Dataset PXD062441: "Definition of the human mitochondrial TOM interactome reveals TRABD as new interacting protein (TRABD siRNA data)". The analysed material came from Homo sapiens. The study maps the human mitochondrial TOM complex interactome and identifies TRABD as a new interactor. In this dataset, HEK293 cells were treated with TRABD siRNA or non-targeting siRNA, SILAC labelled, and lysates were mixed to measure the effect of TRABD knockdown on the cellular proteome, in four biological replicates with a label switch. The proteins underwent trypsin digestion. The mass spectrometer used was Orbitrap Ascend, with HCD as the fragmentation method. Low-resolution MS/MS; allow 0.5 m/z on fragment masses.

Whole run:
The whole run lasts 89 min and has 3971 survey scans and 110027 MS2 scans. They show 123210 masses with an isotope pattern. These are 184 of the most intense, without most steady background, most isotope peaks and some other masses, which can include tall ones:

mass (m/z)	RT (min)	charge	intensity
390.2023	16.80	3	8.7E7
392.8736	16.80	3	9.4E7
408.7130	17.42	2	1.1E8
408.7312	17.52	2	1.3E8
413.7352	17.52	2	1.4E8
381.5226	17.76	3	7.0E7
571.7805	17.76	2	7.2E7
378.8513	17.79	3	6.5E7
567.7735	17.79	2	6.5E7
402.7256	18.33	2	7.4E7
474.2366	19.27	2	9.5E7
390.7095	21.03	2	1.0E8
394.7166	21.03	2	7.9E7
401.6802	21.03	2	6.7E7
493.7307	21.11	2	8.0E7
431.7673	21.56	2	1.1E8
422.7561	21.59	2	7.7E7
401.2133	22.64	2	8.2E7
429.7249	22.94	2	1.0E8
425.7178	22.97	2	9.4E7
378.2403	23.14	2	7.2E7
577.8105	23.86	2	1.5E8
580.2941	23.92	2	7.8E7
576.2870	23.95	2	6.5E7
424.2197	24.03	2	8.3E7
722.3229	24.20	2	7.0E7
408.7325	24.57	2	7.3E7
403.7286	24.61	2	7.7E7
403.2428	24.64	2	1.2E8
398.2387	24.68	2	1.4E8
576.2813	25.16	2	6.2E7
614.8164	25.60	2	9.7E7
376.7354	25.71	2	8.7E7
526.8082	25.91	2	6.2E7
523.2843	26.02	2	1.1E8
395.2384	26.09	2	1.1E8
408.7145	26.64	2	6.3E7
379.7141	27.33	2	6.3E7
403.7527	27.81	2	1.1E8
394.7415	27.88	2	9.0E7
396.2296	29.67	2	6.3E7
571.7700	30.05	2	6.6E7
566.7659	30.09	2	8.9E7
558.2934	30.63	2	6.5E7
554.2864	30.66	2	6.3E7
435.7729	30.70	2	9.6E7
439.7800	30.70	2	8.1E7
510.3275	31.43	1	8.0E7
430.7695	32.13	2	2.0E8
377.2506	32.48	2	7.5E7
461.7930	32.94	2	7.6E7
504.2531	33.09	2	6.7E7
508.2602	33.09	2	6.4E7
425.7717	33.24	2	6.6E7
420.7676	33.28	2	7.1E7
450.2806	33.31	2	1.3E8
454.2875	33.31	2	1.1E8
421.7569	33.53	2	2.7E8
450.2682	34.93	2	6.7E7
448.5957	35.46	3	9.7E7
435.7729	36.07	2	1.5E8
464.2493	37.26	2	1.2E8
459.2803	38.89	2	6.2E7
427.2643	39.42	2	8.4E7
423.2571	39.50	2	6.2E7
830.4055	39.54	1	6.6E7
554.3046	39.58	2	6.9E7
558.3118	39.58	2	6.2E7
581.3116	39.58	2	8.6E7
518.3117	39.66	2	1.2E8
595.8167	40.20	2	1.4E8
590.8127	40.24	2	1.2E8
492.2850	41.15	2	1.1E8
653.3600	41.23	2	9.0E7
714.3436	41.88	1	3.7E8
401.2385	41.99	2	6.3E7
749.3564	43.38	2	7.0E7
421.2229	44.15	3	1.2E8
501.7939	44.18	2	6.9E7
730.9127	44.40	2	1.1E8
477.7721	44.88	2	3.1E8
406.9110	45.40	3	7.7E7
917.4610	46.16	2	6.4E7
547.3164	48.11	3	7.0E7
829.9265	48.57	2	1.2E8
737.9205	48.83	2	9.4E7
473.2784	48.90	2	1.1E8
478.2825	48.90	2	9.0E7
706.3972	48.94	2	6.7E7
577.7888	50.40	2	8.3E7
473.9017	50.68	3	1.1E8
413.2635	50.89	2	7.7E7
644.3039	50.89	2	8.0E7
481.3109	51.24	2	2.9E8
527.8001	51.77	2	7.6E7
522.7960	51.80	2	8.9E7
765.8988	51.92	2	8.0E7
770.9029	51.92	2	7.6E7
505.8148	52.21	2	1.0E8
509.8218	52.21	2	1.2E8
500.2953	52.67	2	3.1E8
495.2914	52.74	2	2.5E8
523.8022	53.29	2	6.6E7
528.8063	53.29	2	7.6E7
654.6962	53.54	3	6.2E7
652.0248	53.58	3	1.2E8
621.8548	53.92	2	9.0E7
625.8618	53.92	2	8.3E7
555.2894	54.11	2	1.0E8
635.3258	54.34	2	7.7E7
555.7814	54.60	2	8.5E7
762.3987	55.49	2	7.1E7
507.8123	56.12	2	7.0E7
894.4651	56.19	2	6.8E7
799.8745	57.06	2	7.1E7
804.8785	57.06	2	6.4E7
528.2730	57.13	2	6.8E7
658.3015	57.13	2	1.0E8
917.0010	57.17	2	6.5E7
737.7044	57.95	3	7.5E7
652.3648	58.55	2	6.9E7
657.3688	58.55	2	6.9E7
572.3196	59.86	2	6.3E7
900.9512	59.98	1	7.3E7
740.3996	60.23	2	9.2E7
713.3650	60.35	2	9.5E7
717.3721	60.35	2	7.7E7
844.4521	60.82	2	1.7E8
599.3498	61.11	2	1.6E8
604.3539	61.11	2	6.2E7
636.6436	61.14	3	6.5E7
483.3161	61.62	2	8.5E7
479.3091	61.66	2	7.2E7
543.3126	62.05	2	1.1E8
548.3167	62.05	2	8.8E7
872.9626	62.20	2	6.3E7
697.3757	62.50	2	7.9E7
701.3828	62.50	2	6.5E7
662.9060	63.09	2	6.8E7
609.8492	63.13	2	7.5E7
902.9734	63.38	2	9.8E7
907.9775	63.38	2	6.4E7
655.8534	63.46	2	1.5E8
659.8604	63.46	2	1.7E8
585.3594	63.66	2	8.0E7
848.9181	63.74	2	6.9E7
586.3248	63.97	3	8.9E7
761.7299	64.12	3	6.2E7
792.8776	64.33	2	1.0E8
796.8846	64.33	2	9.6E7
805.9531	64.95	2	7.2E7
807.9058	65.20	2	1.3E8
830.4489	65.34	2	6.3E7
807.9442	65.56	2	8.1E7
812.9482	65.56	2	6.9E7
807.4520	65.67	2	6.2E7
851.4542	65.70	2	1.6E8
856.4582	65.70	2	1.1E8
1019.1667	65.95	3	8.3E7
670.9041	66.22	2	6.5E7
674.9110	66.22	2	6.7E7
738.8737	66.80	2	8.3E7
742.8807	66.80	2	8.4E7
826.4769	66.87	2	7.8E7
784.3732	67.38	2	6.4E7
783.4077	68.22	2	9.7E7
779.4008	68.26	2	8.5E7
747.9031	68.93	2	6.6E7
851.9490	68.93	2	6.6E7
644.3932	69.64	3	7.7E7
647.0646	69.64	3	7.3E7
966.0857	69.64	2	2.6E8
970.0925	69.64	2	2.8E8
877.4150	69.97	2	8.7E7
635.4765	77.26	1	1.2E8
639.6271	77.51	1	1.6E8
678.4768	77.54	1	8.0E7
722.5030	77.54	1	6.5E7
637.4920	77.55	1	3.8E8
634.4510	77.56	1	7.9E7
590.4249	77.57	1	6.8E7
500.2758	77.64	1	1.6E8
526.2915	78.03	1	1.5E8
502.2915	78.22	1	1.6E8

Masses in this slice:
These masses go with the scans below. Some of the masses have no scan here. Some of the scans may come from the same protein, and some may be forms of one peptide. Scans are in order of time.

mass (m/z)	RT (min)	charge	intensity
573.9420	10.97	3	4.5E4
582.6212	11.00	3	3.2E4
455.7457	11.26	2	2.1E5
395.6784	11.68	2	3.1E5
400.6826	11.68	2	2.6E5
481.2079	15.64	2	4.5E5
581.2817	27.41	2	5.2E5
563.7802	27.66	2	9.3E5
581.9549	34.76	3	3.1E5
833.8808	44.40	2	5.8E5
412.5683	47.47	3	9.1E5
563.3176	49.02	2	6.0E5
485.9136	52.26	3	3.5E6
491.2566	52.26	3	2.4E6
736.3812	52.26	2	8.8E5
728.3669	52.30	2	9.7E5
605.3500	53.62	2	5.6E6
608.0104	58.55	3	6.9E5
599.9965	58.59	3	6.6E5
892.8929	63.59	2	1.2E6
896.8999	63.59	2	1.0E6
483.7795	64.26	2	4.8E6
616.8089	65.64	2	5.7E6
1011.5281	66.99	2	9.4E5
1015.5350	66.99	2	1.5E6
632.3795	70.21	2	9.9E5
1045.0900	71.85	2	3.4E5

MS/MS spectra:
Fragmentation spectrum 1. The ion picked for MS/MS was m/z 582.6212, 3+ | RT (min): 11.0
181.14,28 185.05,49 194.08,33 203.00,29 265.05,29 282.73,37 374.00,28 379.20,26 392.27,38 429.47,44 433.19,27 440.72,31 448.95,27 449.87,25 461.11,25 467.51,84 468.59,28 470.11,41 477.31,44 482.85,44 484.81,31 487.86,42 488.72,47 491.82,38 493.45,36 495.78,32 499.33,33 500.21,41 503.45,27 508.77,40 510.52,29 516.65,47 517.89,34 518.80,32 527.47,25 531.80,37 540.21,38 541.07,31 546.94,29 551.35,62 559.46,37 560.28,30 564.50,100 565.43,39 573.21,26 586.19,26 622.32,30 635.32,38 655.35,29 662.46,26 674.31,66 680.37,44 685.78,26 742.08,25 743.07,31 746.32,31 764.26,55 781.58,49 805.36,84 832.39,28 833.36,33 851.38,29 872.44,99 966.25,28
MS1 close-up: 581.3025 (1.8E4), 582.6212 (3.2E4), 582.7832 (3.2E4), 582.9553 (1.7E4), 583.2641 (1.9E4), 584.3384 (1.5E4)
Fragment annotation: y1 +R[Label:13C(6)15N(4)] at 185.05 | y4 +ETK[Label:13C(6)15N(2)] at 551.35 | y5 +E at 680.37 | y8²⁺ +SNT at 491.82 | y14²⁺ at 805.36 | b4 at 477.31 | b5 +S at 564.50 | b5²⁺ at 282.73 | b7 +AE at 764.26 | b8 +S at 851.38 | b6 or y11²⁺ at 635.32 | y6 or b14²⁺ at 781.58 | b5 isotope at 565.43
Candidates, best first:
1. K[Label:13C(6)15N(2)]PENSAESNTEETK[Label:13C(6)15N(2)]R[Label:13C(6)15N(4)] (99%)
Source protein: Protein SAAL1 (SAAL1, Q96ER3)

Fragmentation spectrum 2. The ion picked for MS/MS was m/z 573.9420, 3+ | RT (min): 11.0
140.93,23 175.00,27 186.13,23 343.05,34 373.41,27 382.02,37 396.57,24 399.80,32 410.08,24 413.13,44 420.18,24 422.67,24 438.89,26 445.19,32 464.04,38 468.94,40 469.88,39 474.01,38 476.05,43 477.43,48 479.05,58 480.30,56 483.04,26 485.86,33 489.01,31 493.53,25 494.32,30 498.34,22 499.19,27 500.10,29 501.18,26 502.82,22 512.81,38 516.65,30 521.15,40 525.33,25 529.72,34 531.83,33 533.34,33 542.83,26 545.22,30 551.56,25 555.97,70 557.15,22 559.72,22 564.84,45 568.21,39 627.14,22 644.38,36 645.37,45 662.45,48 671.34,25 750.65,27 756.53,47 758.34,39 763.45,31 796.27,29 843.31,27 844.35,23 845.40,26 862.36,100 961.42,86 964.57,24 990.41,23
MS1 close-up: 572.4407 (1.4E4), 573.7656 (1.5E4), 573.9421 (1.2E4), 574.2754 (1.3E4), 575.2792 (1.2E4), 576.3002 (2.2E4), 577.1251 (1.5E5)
Fragment annotation: y1 +R at 175.00 | y4 +ETK at 533.34 | y5 +E at 662.45 | y6 +T at 763.45 | y8 +SN at 964.57 | y8²⁺ at 483.04 | y13³⁺ at 499.19 | y14²⁺ +P at 796.27 | b6 at 627.14 | b8 +ES at 843.31 | b8²⁺ at 422.67 | b9²⁺ +N at 479.05 | b10²⁺ +T at 529.72 | precursor-H2O³⁺ at 568.21
Candidates, best first:
1. KPENSAESNTEETKR (99%)
Source protein: Protein SAAL1 (SAAL1, Q96ER3)

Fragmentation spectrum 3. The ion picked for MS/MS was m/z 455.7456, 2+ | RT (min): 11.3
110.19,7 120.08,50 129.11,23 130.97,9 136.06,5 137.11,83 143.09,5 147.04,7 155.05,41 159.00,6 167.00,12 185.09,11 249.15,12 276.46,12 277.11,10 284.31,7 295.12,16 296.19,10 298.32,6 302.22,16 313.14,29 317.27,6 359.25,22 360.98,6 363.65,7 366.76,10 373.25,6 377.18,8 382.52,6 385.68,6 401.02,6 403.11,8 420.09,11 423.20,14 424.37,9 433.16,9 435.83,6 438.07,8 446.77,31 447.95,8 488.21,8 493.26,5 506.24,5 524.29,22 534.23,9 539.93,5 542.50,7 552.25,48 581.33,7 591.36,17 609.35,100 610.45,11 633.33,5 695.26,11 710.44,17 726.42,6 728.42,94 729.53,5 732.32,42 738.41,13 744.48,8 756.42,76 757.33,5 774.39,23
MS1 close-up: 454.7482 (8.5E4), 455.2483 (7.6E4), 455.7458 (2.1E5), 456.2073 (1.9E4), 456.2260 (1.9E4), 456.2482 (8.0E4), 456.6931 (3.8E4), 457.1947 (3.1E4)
Fragment annotation: y1 +K[Label:13C(6)15N(2)] at 155.05 | y2 +F at 302.22 | y3 +G at 359.25 | y4 +E at 488.21 | y6 +QQ at 744.48 | b2 +R[Label:13C(6)15N(4)]Q at 295.12 | b3 +Q at 423.20 | b4 +E at 552.25 | b5 +G at 609.35 | b6 +F at 756.42 | y1-H2O at 137.11 | y6-H2O at 726.42 | b2-H2O at 277.11 | b4-H2O at 534.23 | b5-H2O at 591.36 | b6-H2O at 738.41 | a4 at 524.29 | a5 at 581.33 | precursor-H2O²⁺ at 446.77 | imm F at 120.08 | b5 isotope at 610.45 | b6 isotope at 757.33
Candidates, best first:
1. R[Label:13C(6)15N(4)]QQEGFK[Label:13C(6)15N(2)] (99%)
Source protein: Non-POU domain-containing octamer-binding protein (NONO, Q15233) (or a close relative)

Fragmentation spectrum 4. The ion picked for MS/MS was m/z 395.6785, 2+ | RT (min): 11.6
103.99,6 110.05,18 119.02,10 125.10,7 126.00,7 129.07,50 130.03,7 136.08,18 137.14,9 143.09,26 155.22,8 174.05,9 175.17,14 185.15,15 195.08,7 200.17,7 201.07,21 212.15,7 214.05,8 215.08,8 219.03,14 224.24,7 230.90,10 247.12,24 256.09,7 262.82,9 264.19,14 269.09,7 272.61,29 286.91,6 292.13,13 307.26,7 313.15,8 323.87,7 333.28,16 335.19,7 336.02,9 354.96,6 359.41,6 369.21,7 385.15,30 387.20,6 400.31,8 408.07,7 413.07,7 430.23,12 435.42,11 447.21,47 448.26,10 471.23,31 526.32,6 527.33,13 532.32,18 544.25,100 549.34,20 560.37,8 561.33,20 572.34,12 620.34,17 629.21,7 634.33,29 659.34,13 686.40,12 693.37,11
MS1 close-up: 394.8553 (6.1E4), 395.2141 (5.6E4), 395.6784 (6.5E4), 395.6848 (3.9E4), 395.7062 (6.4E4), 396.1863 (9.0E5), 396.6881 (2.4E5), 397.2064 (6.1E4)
Fragment annotation: y1 +R at 175.17 | y3 +TG at 333.28 | y4 +N at 447.21 | y4²⁺ at 224.24 | y5 +P at 544.25 | y6 +D at 659.34 | b2 +MD at 247.12 | y5-H2O at 526.32 | y5-NH3 at 527.33 | a2 at 219.03 | y4-NH3 or a4 at 430.23 | y4 isotope at 448.26
Candidates, best first:
1. MDPNTGR (95%)
Source protein: Heterogeneous nuclear ribonucleoprotein A/B (HNRNPAB, Q99729)

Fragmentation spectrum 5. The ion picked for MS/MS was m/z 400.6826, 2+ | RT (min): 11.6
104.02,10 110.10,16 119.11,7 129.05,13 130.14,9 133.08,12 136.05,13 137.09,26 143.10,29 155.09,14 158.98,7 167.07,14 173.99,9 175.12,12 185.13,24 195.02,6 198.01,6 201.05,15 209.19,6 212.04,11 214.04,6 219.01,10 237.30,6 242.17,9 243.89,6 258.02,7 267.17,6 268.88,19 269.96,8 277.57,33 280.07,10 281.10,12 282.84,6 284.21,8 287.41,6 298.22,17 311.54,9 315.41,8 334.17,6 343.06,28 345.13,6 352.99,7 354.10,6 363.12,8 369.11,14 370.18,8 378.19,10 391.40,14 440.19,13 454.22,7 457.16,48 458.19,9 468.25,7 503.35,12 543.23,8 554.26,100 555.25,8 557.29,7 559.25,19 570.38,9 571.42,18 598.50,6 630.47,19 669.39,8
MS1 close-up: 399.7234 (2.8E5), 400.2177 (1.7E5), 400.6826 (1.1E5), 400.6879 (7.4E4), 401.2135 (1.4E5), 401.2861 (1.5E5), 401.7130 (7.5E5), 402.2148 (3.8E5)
Compared with scan 4, this peptide measures about 10.01 Da heavier. Shifted by that mass: scan 4's y1 to 185.13, y3 to 343.06, y4 to 457.16, y5 to 554.26, y6 to 669.39.
Fragment annotation: y1 +R[Label:13C(6)15N(4)] at 185.13 | y2 +G at 242.17 | y3 +T at 343.06 | y4 +N at 457.16 | y5 +P at 554.26 | y5²⁺ at 277.57 | y6 +D at 669.39 | b5 at 559.25 | y1-H2O at 167.07 | a2 at 219.01 | b4-H2O or y4-NH3 at 440.19 | y5 isotope at 555.25
Candidates, best first:
1. MDPNTGR[Label:13C(6)15N(4)] (99%)
Source protein: Heterogeneous nuclear ribonucleoprotein A/B (HNRNPAB, Q99729)

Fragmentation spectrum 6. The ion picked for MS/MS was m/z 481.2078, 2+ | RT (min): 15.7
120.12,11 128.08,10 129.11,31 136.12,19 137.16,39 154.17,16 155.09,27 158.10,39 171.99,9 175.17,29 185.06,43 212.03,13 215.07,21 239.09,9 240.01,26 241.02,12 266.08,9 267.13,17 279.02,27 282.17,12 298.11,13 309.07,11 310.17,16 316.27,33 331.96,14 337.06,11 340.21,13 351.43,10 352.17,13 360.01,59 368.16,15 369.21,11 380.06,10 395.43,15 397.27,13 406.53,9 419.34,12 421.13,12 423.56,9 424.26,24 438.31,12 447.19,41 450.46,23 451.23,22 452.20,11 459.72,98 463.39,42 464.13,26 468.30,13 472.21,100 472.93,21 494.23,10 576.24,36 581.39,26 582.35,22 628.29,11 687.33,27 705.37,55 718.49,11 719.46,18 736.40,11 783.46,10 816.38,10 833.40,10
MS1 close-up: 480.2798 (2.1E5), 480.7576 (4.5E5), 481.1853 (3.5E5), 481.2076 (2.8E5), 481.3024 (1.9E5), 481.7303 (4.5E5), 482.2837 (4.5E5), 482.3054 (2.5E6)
Fragment annotation: y1 +R[Label:13C(6)15N(4)] at 185.06 | y2 +M at 316.27 | y3 +M at 447.19 | y4 +E at 576.24 | y5 +E at 705.37 | y6 +Q at 833.40 | y2-H2O at 298.11 | b2-H2O at 239.09 | b2-NH3 at 240.01 | b3-H2O at 368.16 | b5-H2O at 628.29 | precursor-H2O²⁺ at 472.21
Candidates, best first:
1. QQEEMMR[Label:13C(6)15N(4)] (99%)
Source protein: Non-POU domain-containing octamer-binding protein (NONO, Q15233)

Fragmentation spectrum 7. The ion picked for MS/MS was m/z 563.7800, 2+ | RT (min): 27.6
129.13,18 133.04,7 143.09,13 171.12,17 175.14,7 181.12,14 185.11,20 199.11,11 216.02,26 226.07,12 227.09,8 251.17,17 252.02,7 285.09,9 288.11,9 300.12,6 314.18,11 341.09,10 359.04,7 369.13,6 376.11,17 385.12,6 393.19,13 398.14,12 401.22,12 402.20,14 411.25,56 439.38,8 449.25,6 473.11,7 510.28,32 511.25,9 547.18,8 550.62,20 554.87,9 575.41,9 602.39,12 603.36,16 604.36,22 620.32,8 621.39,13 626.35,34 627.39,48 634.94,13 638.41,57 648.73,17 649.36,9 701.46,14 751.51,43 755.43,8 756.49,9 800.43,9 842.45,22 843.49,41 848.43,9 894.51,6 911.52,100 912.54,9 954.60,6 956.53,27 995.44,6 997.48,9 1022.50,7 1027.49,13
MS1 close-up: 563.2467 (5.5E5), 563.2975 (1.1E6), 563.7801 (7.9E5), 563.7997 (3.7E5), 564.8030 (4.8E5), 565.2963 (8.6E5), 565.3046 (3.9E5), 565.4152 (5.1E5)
Fragment annotation: y1 +R[Label:13C(6)15N(4)] at 185.11 | y2 +E at 314.18 | y3 +P at 411.25 | y4 +V at 510.28 | y5 +Q at 638.41 | y6 +L at 751.51 | y7 +C[Carbamidomethyl] at 911.52 | b2 +SQ at 216.02 | b3 +C[Carbamidomethyl] at 376.11 | y3-H2O at 393.19 | y5-H2O at 620.32 | y7-NH3 at 894.51 | y8-NH3 at 1022.50 | b2-NH3 at 199.11 | b3-NH3 at 359.04 | precursor-H2O²⁺ at 554.87 | y4 isotope at 511.25 | y7 isotope at 912.54
Candidates, best first:
1. SQC[Carbamidomethyl]LQVPER[Label:13C(6)15N(4)] (99%)
Source protein: Programmed cell death protein 2-like (PDCD2L, Q9BRP1)

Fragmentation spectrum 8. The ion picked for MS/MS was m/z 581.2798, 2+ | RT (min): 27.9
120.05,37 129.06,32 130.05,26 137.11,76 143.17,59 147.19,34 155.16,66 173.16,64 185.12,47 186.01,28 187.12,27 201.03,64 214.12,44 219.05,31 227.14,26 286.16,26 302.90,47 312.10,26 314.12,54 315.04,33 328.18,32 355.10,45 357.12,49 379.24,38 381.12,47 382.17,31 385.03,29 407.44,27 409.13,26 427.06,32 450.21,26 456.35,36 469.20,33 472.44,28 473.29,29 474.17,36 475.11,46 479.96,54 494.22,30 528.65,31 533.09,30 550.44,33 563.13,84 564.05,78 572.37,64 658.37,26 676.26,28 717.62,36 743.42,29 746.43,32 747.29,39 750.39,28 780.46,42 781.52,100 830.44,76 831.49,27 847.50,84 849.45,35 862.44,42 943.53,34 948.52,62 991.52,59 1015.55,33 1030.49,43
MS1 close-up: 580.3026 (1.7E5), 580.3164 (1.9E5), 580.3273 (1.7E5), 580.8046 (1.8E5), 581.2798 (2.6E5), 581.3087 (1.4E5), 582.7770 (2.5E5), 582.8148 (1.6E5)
Fragment annotation: y1 +K[Label:13C(6)15N(2)] at 155.16 | y3 +SD at 357.12 | y4 +V at 456.35 | y7 +EGT at 743.42 | y8 +S at 830.44 | y9 +I at 943.53 | y9²⁺ at 472.44 | y10 +S at 1030.49 | b2 +MS at 219.05 | y1-H2O at 137.11 | b2-H2O at 201.03 | b3-H2O at 314.12 | precursor-H2O²⁺ at 572.37 | y8 isotope at 831.49
Candidates, best first:
1. MSISEGTVSDK[Label:13C(6)15N(2)] (99%)
Source protein: Microtubule-associated protein 1B (MAP1B, P46821)

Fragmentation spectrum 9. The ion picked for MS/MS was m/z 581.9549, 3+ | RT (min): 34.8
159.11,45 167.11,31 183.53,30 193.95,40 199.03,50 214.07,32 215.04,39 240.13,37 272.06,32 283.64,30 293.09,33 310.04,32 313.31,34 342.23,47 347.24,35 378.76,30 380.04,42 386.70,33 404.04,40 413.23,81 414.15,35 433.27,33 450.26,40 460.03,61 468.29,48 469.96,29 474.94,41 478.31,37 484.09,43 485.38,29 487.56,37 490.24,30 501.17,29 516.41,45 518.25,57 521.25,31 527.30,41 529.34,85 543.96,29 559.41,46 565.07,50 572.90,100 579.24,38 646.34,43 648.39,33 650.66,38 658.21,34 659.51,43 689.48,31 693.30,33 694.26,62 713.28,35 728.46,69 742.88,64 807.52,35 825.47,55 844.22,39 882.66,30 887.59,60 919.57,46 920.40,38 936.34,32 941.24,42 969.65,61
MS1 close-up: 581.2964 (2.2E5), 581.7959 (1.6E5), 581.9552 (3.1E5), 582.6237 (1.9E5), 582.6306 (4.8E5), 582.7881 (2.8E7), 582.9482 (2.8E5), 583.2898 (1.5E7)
Fragment annotation: y3 +ASK[Label:13C(6)15N(2)] at 313.31 | y7 at 728.46 | y8 +P at 825.47 | y9 +G at 882.66 | y17³⁺ at 543.96 | b10 at 919.57 | b13²⁺ +PGA at 572.90 | imm W at 159.11
Candidates, best first:
1. DAPVHGSPTGPGAWTASK[Label:13C(6)15N(2)] (65%)
Source protein: Programmed cell death protein 2-like (PDCD2L, Q9BRP1), if the peptide is right

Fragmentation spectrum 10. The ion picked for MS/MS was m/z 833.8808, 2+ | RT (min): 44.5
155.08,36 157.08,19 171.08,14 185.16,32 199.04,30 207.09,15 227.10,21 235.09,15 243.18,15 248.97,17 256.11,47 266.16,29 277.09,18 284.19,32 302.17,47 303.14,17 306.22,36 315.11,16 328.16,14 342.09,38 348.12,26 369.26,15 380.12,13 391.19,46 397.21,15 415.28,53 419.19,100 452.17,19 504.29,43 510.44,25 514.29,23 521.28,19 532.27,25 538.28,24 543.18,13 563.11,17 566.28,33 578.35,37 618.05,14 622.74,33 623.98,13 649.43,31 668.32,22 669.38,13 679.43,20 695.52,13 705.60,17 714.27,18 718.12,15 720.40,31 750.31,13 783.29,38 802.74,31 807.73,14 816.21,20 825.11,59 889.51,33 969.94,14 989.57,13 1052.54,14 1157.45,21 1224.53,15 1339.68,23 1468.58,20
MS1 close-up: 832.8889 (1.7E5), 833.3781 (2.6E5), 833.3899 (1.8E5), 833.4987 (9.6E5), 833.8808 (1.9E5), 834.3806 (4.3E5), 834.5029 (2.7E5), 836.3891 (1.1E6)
Fragment annotation: y1 +K[Label:13C(6)15N(2)] at 155.08 | y2 +E at 284.19 | y3 +I at 397.21 | y4 +I at 510.44 | y6 +YE at 802.74 | y7 +S at 889.51 | y8 +Y at 1052.54 | y10 +GD at 1224.53 | y11 +D at 1339.68 | y12 +E at 1468.58 | y13²⁺ +P at 783.29 | b2 +TP at 199.04 | b3 +E at 328.16 | b10 at 1157.45 | y2-H2O at 266.16 | a2 at 171.08 | a4 at 415.28 | a7 at 750.31 | precursor-H2O²⁺ at 825.11
Candidates, best first:
1. TPEDGDYSYEIIEK[Label:13C(6)15N(2)] (99%)
Source protein: Microtubule-associated protein 1B (MAP1B, P46821)

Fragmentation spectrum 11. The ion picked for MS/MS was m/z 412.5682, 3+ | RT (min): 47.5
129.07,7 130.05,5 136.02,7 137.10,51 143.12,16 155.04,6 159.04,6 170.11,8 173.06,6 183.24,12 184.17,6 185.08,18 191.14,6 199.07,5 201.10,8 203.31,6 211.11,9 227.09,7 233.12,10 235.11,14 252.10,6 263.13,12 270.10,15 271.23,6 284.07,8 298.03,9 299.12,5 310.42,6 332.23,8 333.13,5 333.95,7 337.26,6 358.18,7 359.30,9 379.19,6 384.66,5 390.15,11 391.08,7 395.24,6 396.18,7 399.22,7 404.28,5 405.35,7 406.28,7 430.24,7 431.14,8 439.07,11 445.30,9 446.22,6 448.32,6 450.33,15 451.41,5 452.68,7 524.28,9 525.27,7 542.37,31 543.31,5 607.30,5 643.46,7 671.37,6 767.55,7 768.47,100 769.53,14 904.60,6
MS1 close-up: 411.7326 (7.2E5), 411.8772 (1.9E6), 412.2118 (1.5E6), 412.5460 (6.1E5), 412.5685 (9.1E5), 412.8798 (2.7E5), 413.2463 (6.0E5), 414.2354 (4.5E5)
Fragment annotation: y1 +R[Label:13C(6)15N(4)] at 185.08 | y3 +LF at 445.30 | y4 +P at 542.37 | y5 +E at 671.37 | y6 +P at 768.47 | b2 +LS at 201.10 | y4-H2O at 524.28 | b2-H2O at 183.24 | b4-H2O at 450.33 | a2 at 173.06 | b4-H2O isotope at 451.41 | y4 isotope at 543.31 | y6 isotope at 769.53
Candidates, best first:
1. LSMK[Label:13C(6)15N(2)]PEPLFR[Label:13C(6)15N(4)] (99%)
Source protein: Microtubule-associated protein 1B (MAP1B, P46821)

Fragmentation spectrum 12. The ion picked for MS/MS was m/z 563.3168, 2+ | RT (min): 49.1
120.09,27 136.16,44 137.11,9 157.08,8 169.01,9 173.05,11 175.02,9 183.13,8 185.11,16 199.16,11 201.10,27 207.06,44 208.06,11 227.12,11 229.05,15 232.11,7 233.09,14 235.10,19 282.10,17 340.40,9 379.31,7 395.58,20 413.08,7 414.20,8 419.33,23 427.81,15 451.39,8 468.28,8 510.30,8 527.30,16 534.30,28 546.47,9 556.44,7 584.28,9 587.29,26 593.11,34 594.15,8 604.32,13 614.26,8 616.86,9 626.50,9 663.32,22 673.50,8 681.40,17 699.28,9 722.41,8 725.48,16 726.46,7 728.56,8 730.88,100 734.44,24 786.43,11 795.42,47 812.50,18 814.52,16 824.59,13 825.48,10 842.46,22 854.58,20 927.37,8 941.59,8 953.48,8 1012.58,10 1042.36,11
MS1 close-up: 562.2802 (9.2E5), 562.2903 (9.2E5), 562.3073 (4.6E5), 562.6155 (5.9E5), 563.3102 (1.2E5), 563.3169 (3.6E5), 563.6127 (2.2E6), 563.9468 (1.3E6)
Fragment annotation: y3 +TQR[Label:13C(6)15N(4)] at 414.20 | y4 +L at 527.30 | y5 +V at 626.50 | y6 +W at 812.50 | y8 +AE at 1012.58 | y4-NH3 at 510.30 | a2 at 157.08 | y1 or b2 at 185.11 | b7-H2O or y6-NH3 at 795.42 | y7 or b8 at 941.59
Candidates, best first:
1. LAEWVLTQR[Label:13C(6)15N(4)] (90%)
Source protein: Pogo transposable element with ZNF domain (POGZ, Q7Z3K3)

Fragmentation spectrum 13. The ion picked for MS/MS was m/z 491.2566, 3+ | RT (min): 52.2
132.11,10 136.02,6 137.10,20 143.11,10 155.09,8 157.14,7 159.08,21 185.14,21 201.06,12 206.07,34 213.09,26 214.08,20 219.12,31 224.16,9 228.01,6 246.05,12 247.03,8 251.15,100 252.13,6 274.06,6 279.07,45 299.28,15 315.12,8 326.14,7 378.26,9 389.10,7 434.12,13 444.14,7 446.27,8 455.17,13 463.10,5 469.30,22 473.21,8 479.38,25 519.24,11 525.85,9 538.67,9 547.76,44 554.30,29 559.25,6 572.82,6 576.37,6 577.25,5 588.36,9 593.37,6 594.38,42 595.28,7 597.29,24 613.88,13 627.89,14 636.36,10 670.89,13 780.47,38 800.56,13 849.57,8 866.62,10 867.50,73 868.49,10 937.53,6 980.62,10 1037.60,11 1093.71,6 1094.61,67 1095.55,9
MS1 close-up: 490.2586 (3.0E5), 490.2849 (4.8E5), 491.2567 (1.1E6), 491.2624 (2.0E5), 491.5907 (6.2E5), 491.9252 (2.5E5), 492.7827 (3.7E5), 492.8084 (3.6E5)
Fragment annotation: y1 +K[Label:13C(6)15N(2)] at 155.09 | y4 +TSK[Label:13C(6)15N(2)] at 479.38 | y5 +D at 594.38 | y6 +W at 780.47 | y7 +S at 867.50 | y8 +L at 980.62 | y9 +G at 1037.60 | y9²⁺ at 519.24 | y10 +G at 1094.61 | y11²⁺ +V at 597.29 | y12²⁺ +F at 670.89 | b2 +MF at 279.07 | y5-H2O at 576.37 | y11-H2O²⁺ at 588.36 | a2 at 251.15 | y3 or b3 at 378.26 | b10²⁺ or y10²⁺ at 547.76 | imm W at 159.08 | y5 isotope at 595.28 | y7 isotope at 868.49 | y10 isotope at 1095.55
Candidates, best first:
1. MFVGGLSWDTSK[Label:13C(6)15N(2)]K[Label:13C(6)15N(2)] (99%)
Source protein: Heterogeneous nuclear ribonucleoprotein A/B (HNRNPAB, Q99729)

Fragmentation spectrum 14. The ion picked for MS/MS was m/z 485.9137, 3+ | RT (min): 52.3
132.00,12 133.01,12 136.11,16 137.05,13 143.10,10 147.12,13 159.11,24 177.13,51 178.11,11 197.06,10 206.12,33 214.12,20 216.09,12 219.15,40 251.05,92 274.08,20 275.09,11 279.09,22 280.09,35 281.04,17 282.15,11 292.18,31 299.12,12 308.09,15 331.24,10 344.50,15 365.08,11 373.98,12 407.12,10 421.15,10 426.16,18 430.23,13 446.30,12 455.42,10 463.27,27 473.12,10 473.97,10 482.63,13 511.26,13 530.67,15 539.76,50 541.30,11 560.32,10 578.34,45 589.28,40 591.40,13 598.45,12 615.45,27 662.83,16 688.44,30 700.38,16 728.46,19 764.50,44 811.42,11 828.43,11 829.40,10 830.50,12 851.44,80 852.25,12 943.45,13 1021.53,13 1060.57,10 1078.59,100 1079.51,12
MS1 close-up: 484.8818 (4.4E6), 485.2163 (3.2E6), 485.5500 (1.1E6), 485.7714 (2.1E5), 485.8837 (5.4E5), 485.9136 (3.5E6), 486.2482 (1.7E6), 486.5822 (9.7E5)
Against scan 13, the neutral mass is about 16.03 Da lighter. The peaks in common include that scan's b2. Shifted by that mass: that scan's y4 to 463.27, y5 to 578.34, y6 to 764.50, y7 to 851.44, y9 to 1021.53.
Fragment annotation: y1 +K at 147.12 | y4 +TSK at 463.27 | y5 +D at 578.34 | y6 +W at 764.50 | y7 +S at 851.44 | y7²⁺ at 426.16 | y9 +GL at 1021.53 | y9²⁺ at 511.26 | y10 +G at 1078.59 | y10²⁺ at 539.76 | y11²⁺ +V at 589.28 | y12²⁺ +F at 662.83 | b2 +MF at 279.09 | b11²⁺ at 591.40 | y4-NH3 at 446.30 | y5-H2O at 560.32 | y10-H2O at 1060.57 | a2 at 251.05 | imm W at 159.11 | y7 isotope at 852.25 | y10 isotope at 1079.51
Candidates, best first:
1. MFVGGLSWDTSKK (99%)
Source protein: Heterogeneous nuclear ribonucleoprotein A/B (HNRNPAB, Q99729)

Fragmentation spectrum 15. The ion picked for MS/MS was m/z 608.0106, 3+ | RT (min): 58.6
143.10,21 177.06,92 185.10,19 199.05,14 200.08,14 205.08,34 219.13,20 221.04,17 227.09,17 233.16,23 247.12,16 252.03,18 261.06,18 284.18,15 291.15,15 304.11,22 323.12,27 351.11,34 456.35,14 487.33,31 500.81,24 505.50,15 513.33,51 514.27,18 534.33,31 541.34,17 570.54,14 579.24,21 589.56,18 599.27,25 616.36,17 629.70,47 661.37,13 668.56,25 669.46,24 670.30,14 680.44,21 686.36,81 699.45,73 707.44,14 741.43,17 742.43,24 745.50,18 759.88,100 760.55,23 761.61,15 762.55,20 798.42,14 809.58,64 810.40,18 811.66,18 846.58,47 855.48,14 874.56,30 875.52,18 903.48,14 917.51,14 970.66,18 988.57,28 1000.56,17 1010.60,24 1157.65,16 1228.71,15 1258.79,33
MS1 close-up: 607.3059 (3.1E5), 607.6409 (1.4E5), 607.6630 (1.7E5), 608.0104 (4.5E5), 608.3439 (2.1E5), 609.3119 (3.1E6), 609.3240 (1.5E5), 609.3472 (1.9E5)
Fragment annotation: y2 +K[Label:13C(6)15N(2)]K[Label:13C(6)15N(2)] at 291.15 | y4 +PV at 487.33 | y5 +E at 616.36 | y6 +E at 745.50 | y7 +E at 874.56 | y8 +K[Label:13C(6)15N(2)] at 1010.60 | y9 +F at 1157.65 | y9²⁺ at 579.24 | y10 +T at 1258.79 | y10²⁺ at 629.70 | y11²⁺ +I at 686.36 | y12²⁺ +F at 759.88 | y13²⁺ +V at 809.58 | b2 +GF at 205.08 | b3 +V at 304.11 | b11²⁺ at 668.56 | a2 at 177.06 | y7 isotope at 875.52
Candidates, best first:
1. GFVFITFK[Label:13C(6)15N(2)]EEEPVK[Label:13C(6)15N(2)]K[Label:13C(6)15N(2)] (99%)
Source protein: Heterogeneous nuclear ribonucleoprotein A/B (HNRNPAB, Q99729)

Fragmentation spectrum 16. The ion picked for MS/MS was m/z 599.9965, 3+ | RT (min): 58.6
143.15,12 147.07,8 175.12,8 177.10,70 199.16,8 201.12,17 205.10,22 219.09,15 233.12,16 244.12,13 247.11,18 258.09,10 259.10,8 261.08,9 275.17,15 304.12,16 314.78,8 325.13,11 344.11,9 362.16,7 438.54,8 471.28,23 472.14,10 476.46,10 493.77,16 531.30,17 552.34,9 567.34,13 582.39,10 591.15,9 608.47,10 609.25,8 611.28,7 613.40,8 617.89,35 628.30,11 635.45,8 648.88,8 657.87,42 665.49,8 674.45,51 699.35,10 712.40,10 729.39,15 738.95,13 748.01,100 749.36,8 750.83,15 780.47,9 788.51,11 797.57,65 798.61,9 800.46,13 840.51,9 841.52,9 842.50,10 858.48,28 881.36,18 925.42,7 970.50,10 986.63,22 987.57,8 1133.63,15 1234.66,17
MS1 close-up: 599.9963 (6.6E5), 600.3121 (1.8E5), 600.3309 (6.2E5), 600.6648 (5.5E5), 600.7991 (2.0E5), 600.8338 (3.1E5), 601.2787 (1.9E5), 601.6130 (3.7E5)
Against scan 15, the neutral mass is about 24.04 Da lighter. Recurring here: scan 15's b2 and b3. Moved by the same mass, divided by the ion's charge: scan 15's y8 to 986.63, y9 to 1133.63, y9²⁺ to 567.34, y10 to 1234.66, y10²⁺ to 617.89.
Fragment annotation: y1 +K at 147.07 | y2 +K at 275.17 | y4 +PV at 471.28 | y6 +EE at 729.39 | y7 +E at 858.48 | y8 +K at 986.63 | y8²⁺ at 493.77 | y9 +F at 1133.63 | y9²⁺ at 567.34 | y10 +T at 1234.66 | y10²⁺ at 617.89 | y11²⁺ +I at 674.45 | y12²⁺ +F at 748.01 | y13²⁺ +V at 797.57 | b2 +GF at 205.10 | b3 +V at 304.12 | y5-H2O at 582.39 | y6-NH3 at 712.40 | y12-H2O²⁺ at 738.95 | y13-H2O²⁺ at 788.51 | a2 at 177.10 | b6 or y11-H2O²⁺ at 665.49 | y4 isotope at 472.14 | y8 isotope at 987.57
Candidates, best first:
1. GFVFITFKEEEPVKK (99%)
Source protein: Heterogeneous nuclear ribonucleoprotein A/B (HNRNPAB, Q99729)

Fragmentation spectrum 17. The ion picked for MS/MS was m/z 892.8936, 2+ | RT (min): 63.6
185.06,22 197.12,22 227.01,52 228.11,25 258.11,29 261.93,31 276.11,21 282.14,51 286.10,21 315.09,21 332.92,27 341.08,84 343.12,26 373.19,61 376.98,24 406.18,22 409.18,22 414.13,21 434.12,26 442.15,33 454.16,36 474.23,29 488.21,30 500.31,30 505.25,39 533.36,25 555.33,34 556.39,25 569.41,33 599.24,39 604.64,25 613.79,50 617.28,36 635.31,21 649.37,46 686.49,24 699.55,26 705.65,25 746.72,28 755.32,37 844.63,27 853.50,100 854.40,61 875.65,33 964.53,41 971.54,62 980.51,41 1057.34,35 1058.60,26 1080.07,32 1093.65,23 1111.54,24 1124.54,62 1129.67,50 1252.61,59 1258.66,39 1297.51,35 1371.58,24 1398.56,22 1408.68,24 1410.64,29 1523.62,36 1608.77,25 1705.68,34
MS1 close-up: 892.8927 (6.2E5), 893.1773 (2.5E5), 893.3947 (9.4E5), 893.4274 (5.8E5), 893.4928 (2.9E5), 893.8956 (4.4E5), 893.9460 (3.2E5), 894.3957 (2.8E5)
Fragment annotation: y2 +EK at 276.11 | y4 +LV at 488.21 | y5 +E at 617.28 | y8 +AFE at 964.53 | y9 +C[Carbamidomethyl] at 1124.54 | y10 +Q at 1252.61 | y12 +GV at 1408.68 | y13 +D at 1523.62 | b3 +TC[Carbamidomethyl]D at 376.98 | b4 +G at 434.12 | b5 +V at 533.36 | b11 at 1297.51 | b12 +L at 1410.64 | y2-H2O at 258.11 | a4 at 406.18 | a5 at 505.25
Candidates, best first:
1. TC[Carbamidomethyl]DGVQC[Carbamidomethyl]AFEELVEK (99%)
Source protein: Ras-related protein Rab-18 (RAB18, Q9NP72)

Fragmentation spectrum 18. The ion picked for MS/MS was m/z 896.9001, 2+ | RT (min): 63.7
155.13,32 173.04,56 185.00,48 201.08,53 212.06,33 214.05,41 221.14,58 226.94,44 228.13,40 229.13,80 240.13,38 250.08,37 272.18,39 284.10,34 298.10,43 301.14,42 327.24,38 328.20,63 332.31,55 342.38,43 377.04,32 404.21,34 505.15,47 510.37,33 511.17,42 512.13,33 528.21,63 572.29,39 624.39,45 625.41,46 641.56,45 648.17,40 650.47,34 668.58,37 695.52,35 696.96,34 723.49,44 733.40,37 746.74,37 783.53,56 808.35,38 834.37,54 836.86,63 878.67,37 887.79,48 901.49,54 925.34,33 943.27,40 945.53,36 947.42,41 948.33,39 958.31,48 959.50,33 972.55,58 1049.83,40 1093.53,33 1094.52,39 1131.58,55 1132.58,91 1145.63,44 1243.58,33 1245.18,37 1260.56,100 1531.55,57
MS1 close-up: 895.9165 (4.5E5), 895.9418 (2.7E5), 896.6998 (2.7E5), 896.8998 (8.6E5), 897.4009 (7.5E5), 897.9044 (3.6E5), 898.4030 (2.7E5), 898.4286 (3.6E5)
Against scan 17, this peptide measures about 8.01 Da heavier. The peaks in common include scan 17's b3. Shifted by that mass: that scan's y2 to 284.10, y5 to 625.41, y8 to 972.55, y9 to 1132.58, y10 to 1260.56.
Fragment annotation: y1 +K[Label:13C(6)15N(2)] at 155.13 | y2 +E at 284.10 | y5 +ELV at 625.41 | y7 +FE at 901.49 | y8 +A at 972.55 | y9 +C[Carbamidomethyl] at 1132.58 | y10 +Q at 1260.56 | b3 +TC[Carbamidomethyl]D at 377.04 | precursor-H2O²⁺ at 887.79
Candidates, best first:
1. TC[Carbamidomethyl]DGVQC[Carbamidomethyl]AFEELVEK[Label:13C(6)15N(2)] (99%)
Source protein: Ras-related protein Rab-18 (RAB18, Q9NP72)

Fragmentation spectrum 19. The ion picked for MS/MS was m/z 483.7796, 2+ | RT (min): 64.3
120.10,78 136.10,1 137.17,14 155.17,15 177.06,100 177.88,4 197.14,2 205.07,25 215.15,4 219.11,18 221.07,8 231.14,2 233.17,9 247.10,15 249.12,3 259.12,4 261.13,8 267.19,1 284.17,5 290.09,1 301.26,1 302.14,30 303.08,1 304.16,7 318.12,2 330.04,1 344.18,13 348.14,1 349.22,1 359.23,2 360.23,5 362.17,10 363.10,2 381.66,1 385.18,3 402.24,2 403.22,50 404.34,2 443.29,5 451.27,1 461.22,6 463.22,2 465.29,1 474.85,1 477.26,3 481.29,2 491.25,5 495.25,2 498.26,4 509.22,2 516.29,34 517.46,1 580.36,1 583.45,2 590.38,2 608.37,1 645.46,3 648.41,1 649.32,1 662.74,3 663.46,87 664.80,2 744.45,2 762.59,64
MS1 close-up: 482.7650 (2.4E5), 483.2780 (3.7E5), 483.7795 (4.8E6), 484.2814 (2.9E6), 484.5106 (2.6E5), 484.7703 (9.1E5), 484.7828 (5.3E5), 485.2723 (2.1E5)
Compared with scan 15, the neutral mass is about 855.47 Da lighter. Shared peaks include that scan's b2 and b3. Shifted by that mass: scan 15's y8 to 155.17 (y1 here), y9 to 302.14 (y2 here), y10 to 403.22 (y3 here).
Fragment annotation: y1 +K[Label:13C(6)15N(2)] at 155.17 | y2 +F at 302.14 | y3 +T at 403.22 | y4 +I at 516.29 | y5 +F at 663.46 | y6 +V at 762.59 | b2 +GF at 205.07 | b3 +V at 304.16 | y1-H2O at 137.17 | y2-H2O at 284.17 | y3-H2O at 385.18 | y4-H2O at 498.26 | y5-H2O at 645.46 | y6-H2O at 744.45 | a2 at 177.06 | imm F at 120.10 | y3 isotope at 404.34 | y4 isotope at 517.46
Candidates, best first:
1. GFVFITFK[Label:13C(6)15N(2)] (99%)
Source protein: Heterogeneous nuclear ribonucleoprotein A/B (HNRNPAB, Q99729)

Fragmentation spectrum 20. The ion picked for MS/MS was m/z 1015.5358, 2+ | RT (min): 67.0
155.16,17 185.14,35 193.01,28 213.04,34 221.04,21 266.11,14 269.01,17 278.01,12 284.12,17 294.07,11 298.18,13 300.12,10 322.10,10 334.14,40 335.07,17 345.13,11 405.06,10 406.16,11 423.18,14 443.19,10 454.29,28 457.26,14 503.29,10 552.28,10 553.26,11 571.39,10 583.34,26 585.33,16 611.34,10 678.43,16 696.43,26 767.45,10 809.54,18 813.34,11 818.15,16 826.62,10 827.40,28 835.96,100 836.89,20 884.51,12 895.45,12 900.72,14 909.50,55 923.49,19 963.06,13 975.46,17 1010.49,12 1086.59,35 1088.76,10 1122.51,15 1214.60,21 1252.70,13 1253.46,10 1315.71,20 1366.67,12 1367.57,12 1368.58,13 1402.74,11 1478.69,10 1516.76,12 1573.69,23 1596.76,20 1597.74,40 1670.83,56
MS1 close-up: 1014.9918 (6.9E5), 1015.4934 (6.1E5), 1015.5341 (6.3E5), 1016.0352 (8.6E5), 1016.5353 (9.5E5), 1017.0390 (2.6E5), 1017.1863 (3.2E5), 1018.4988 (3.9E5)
Fragment annotation: y1 +K[Label:13C(6)15N(2)] at 155.16 | y2 +E at 284.12 | y4 +GL at 454.29 | y5 +E at 583.34 | y6 +L at 696.43 | y7 +I at 809.54 | y8 +N at 923.49 | y9 +Y at 1086.59 | y10 +Q at 1214.60 | y11 +T at 1315.71 | y12 +S at 1402.74 | y13 +N at 1516.76 | y14 +G at 1573.69 | y15 +P at 1670.83 | y15²⁺ at 835.96 | y16²⁺ +F at 909.50 | b2 +VL at 213.04 | b4 +FP at 457.26 | y2-H2O at 266.11 | y6-H2O at 678.43 | b6-NH3 at 611.34 | a2 at 185.14
Candidates, best first:
1. VLFPGNSTQYNILEGLEK[Label:13C(6)15N(2)] (99%)
Source protein: Microtubule-associated protein 1B (MAP1B, P46821)

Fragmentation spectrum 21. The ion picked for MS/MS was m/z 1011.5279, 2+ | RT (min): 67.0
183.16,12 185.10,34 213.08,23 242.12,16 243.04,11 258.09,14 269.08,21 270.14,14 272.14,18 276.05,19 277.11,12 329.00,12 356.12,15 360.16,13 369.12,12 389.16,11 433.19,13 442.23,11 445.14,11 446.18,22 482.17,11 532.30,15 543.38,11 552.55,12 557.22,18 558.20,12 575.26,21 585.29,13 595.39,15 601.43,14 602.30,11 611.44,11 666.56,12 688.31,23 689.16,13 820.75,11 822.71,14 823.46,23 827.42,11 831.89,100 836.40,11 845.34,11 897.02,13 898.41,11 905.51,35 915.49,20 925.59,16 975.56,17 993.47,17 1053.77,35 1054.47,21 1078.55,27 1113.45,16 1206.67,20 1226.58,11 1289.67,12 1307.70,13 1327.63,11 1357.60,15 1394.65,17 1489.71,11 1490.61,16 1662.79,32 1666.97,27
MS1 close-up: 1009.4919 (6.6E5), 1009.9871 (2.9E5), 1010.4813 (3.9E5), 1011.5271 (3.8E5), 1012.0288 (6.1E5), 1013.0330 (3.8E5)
Relative to scan 20, the neutral mass is about 8.02 Da lighter. Shared peaks include scan 20's b2. Shifted by that mass: scan 20's y2 to 276.05, y4 to 446.18, y5 to 575.26, y6 to 688.31, y8 to 915.49.
Fragment annotation: y2 +EK at 276.05 | y3 +L at 389.16 | y4 +G at 446.18 | y5 +E at 575.26 | y6 +L at 688.31 | y8 +NI at 915.49 | y9 +Y at 1078.55 | y10 +Q at 1206.67 | y11 +T at 1307.70 | y12 +S at 1394.65 | y15 +PGN at 1662.79 | y15²⁺ at 831.89 | y16²⁺ +F at 905.51 | b2 +VL at 213.08 | b3 +F at 360.16 | y2-H2O at 258.09 | y5-H2O at 557.22 | y8-NH3 at 898.41 | y11-H2O at 1289.67 | a2 at 185.10 | y6 isotope at 689.16
Candidates, best first:
1. VLFPGNSTQYNILEGLEK (99%)
Source protein: Microtubule-associated protein 1B (MAP1B, P46821)

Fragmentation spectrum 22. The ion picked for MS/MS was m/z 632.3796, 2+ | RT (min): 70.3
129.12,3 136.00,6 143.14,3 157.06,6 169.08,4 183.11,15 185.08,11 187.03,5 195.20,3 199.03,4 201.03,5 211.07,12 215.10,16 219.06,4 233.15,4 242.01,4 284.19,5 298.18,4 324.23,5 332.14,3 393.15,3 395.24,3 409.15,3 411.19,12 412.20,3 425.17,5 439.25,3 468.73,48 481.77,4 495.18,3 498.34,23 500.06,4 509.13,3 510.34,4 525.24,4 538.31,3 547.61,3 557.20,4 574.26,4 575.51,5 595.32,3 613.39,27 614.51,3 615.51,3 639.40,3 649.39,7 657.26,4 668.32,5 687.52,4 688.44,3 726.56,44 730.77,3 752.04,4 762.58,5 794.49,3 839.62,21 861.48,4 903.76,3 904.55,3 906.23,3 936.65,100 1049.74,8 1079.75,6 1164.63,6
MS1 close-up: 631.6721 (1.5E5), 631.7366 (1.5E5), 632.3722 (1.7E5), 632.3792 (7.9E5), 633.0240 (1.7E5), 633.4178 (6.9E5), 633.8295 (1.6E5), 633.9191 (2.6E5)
Fragment annotation: y1 +R[Label:13C(6)15N(4)] at 185.08 | y2 +I at 298.18 | y3 +L at 411.19 | y4 +S at 498.34 | y5 +D at 613.39 | y6 +I at 726.56 | y7 +L at 839.62 | y8 +P at 936.65 | y8²⁺ at 468.73 | y9 +L at 1049.74 | y10 +D at 1164.63 | b2 +VD at 215.10 | b4 +LP at 425.17 | b5 +L at 538.31 | b10 at 1079.75 | y5-H2O at 595.32 | a2 at 187.03 | y3 isotope at 412.20 | y5 isotope at 614.51
Candidates, best first:
1. VDLPLIDSLIR[Label:13C(6)15N(4)] (99%)
Source protein: Protein SAAL1 (SAAL1, Q96ER3)

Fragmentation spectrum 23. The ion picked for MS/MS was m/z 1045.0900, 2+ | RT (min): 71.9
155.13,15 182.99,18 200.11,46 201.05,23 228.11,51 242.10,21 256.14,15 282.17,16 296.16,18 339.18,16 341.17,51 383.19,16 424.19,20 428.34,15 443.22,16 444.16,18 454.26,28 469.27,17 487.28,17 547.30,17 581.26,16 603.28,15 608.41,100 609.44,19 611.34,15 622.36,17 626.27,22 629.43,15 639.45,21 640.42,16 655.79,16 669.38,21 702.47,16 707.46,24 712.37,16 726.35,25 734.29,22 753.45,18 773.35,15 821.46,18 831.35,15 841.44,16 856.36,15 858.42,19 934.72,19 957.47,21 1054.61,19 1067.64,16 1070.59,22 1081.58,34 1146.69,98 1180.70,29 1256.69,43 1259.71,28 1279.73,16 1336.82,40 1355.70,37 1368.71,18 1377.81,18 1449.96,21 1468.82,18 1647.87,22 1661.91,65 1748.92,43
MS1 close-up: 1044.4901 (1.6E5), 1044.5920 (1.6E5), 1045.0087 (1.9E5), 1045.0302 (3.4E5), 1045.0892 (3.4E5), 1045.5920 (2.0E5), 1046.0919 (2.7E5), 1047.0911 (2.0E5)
Fragment annotation: y1 +K[Label:13C(6)15N(2)] at 155.13 | y5 at 608.41 | y6 +V at 707.46 | y7 +N at 821.46 | y9 +FL at 1081.58 | y10 +V at 1180.70 | y11 +V at 1279.73 | y12 +G at 1336.82 | y12²⁺ at 669.38 | y13 +L at 1449.96 | y15 +PD at 1661.91 | y16 +S at 1748.92 | b2 +NL at 228.11 | b3 +I at 341.17 | b4 +S at 428.34 | b7 +PDL at 753.45 | b6-H2O at 622.36 | a2 at 200.11 | y5 isotope at 609.44
Candidates, best first:
1. NLISPDLGVVFLNVPENLK[Label:13C(6)15N(2)] (99%)
Source protein: Microtubule-associated protein 1B (MAP1B, P46821)

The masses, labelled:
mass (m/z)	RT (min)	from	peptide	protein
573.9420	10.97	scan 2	KPENSAESNTEETKR	SAAL1
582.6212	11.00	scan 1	K[Label:13C(6)15N(2)]PENSAESNTEETK[Label:13C(6)15N(2)]R[Label:13C(6)15N(4)]	SAAL1
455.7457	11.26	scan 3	R[Label:13C(6)15N(4)]QQEGFK[Label:13C(6)15N(2)]	NONO (or a close relative)
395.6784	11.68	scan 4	MDPNTGR	HNRNPAB
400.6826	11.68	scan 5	MDPNTGR[Label:13C(6)15N(4)]	HNRNPAB
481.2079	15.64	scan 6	QQEEMMR[Label:13C(6)15N(4)]	NONO
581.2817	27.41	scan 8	MSISEGTVSDK[Label:13C(6)15N(2)]	MAP1B
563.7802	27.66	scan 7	SQC[Carbamidomethyl]LQVPER[Label:13C(6)15N(4)]	PDCD2L
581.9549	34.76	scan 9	DAPVHGSPTGPGAWTASK[Label:13C(6)15N(2)] (uncertain)	PDCD2L, if the peptide is right
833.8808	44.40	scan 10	TPEDGDYSYEIIEK[Label:13C(6)15N(2)]	MAP1B
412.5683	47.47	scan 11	LSMK[Label:13C(6)15N(2)]PEPLFR[Label:13C(6)15N(4)]	MAP1B
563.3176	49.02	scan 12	LAEWVLTQR[Label:13C(6)15N(4)]	POGZ
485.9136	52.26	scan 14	MFVGGLSWDTSKK	HNRNPAB
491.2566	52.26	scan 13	MFVGGLSWDTSK[Label:13C(6)15N(2)]K[Label:13C(6)15N(2)]	HNRNPAB
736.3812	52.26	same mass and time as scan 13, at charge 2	MFVGGLSWDTSK[Label:13C(6)15N(2)]K[Label:13C(6)15N(2)]	HNRNPAB
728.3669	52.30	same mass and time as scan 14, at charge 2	MFVGGLSWDTSKK	HNRNPAB
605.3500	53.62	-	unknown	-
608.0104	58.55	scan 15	GFVFITFK[Label:13C(6)15N(2)]EEEPVK[Label:13C(6)15N(2)]K[Label:13C(6)15N(2)]	HNRNPAB
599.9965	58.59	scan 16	GFVFITFKEEEPVKK	HNRNPAB
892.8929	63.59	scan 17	TC[Carbamidomethyl]DGVQC[Carbamidomethyl]AFEELVEK	RAB18
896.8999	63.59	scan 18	TC[Carbamidomethyl]DGVQC[Carbamidomethyl]AFEELVEK[Label:13C(6)15N(2)]	RAB18
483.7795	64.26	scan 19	GFVFITFK[Label:13C(6)15N(2)]	HNRNPAB
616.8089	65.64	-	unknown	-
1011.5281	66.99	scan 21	VLFPGNSTQYNILEGLEK	MAP1B
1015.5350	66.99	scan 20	VLFPGNSTQYNILEGLEK[Label:13C(6)15N(2)]	MAP1B
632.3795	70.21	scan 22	VDLPLIDSLIR[Label:13C(6)15N(4)]	SAAL1
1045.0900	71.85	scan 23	NLISPDLGVVFLNVPENLK[Label:13C(6)15N(2)]	MAP1B

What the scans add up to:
- Scans 1, 2 and 22: 2 peptides of Protein SAAL1 (SAAL1, Q96ER3). These scans cover residues 348-358 and 369-383 of its 474 residues.
- Scans 3 and 6: 2 peptides of Non-POU domain-containing octamer-binding protein (NONO, Q15233). These scans cover residues 358-371 of its 471 residues. 1 of the peptides could also come from a close relative.
- Scans 4, 5, 13, 14, 15, 16 and 19: 4 peptides of Heterogeneous nuclear ribonucleoprotein A/B (HNRNPAB, Q99729). These scans cover residues 71-83, 102-108 and 196-210 of its 332 residues.
- Scans 8, 10, 11, 20, 21 and 23: 5 peptides of Microtubule-associated protein 1B (MAP1B, P46821). These scans cover residues 348-366, 391-400, 487-504, 1519-1529 and 1932-1945 of its 2468 residues.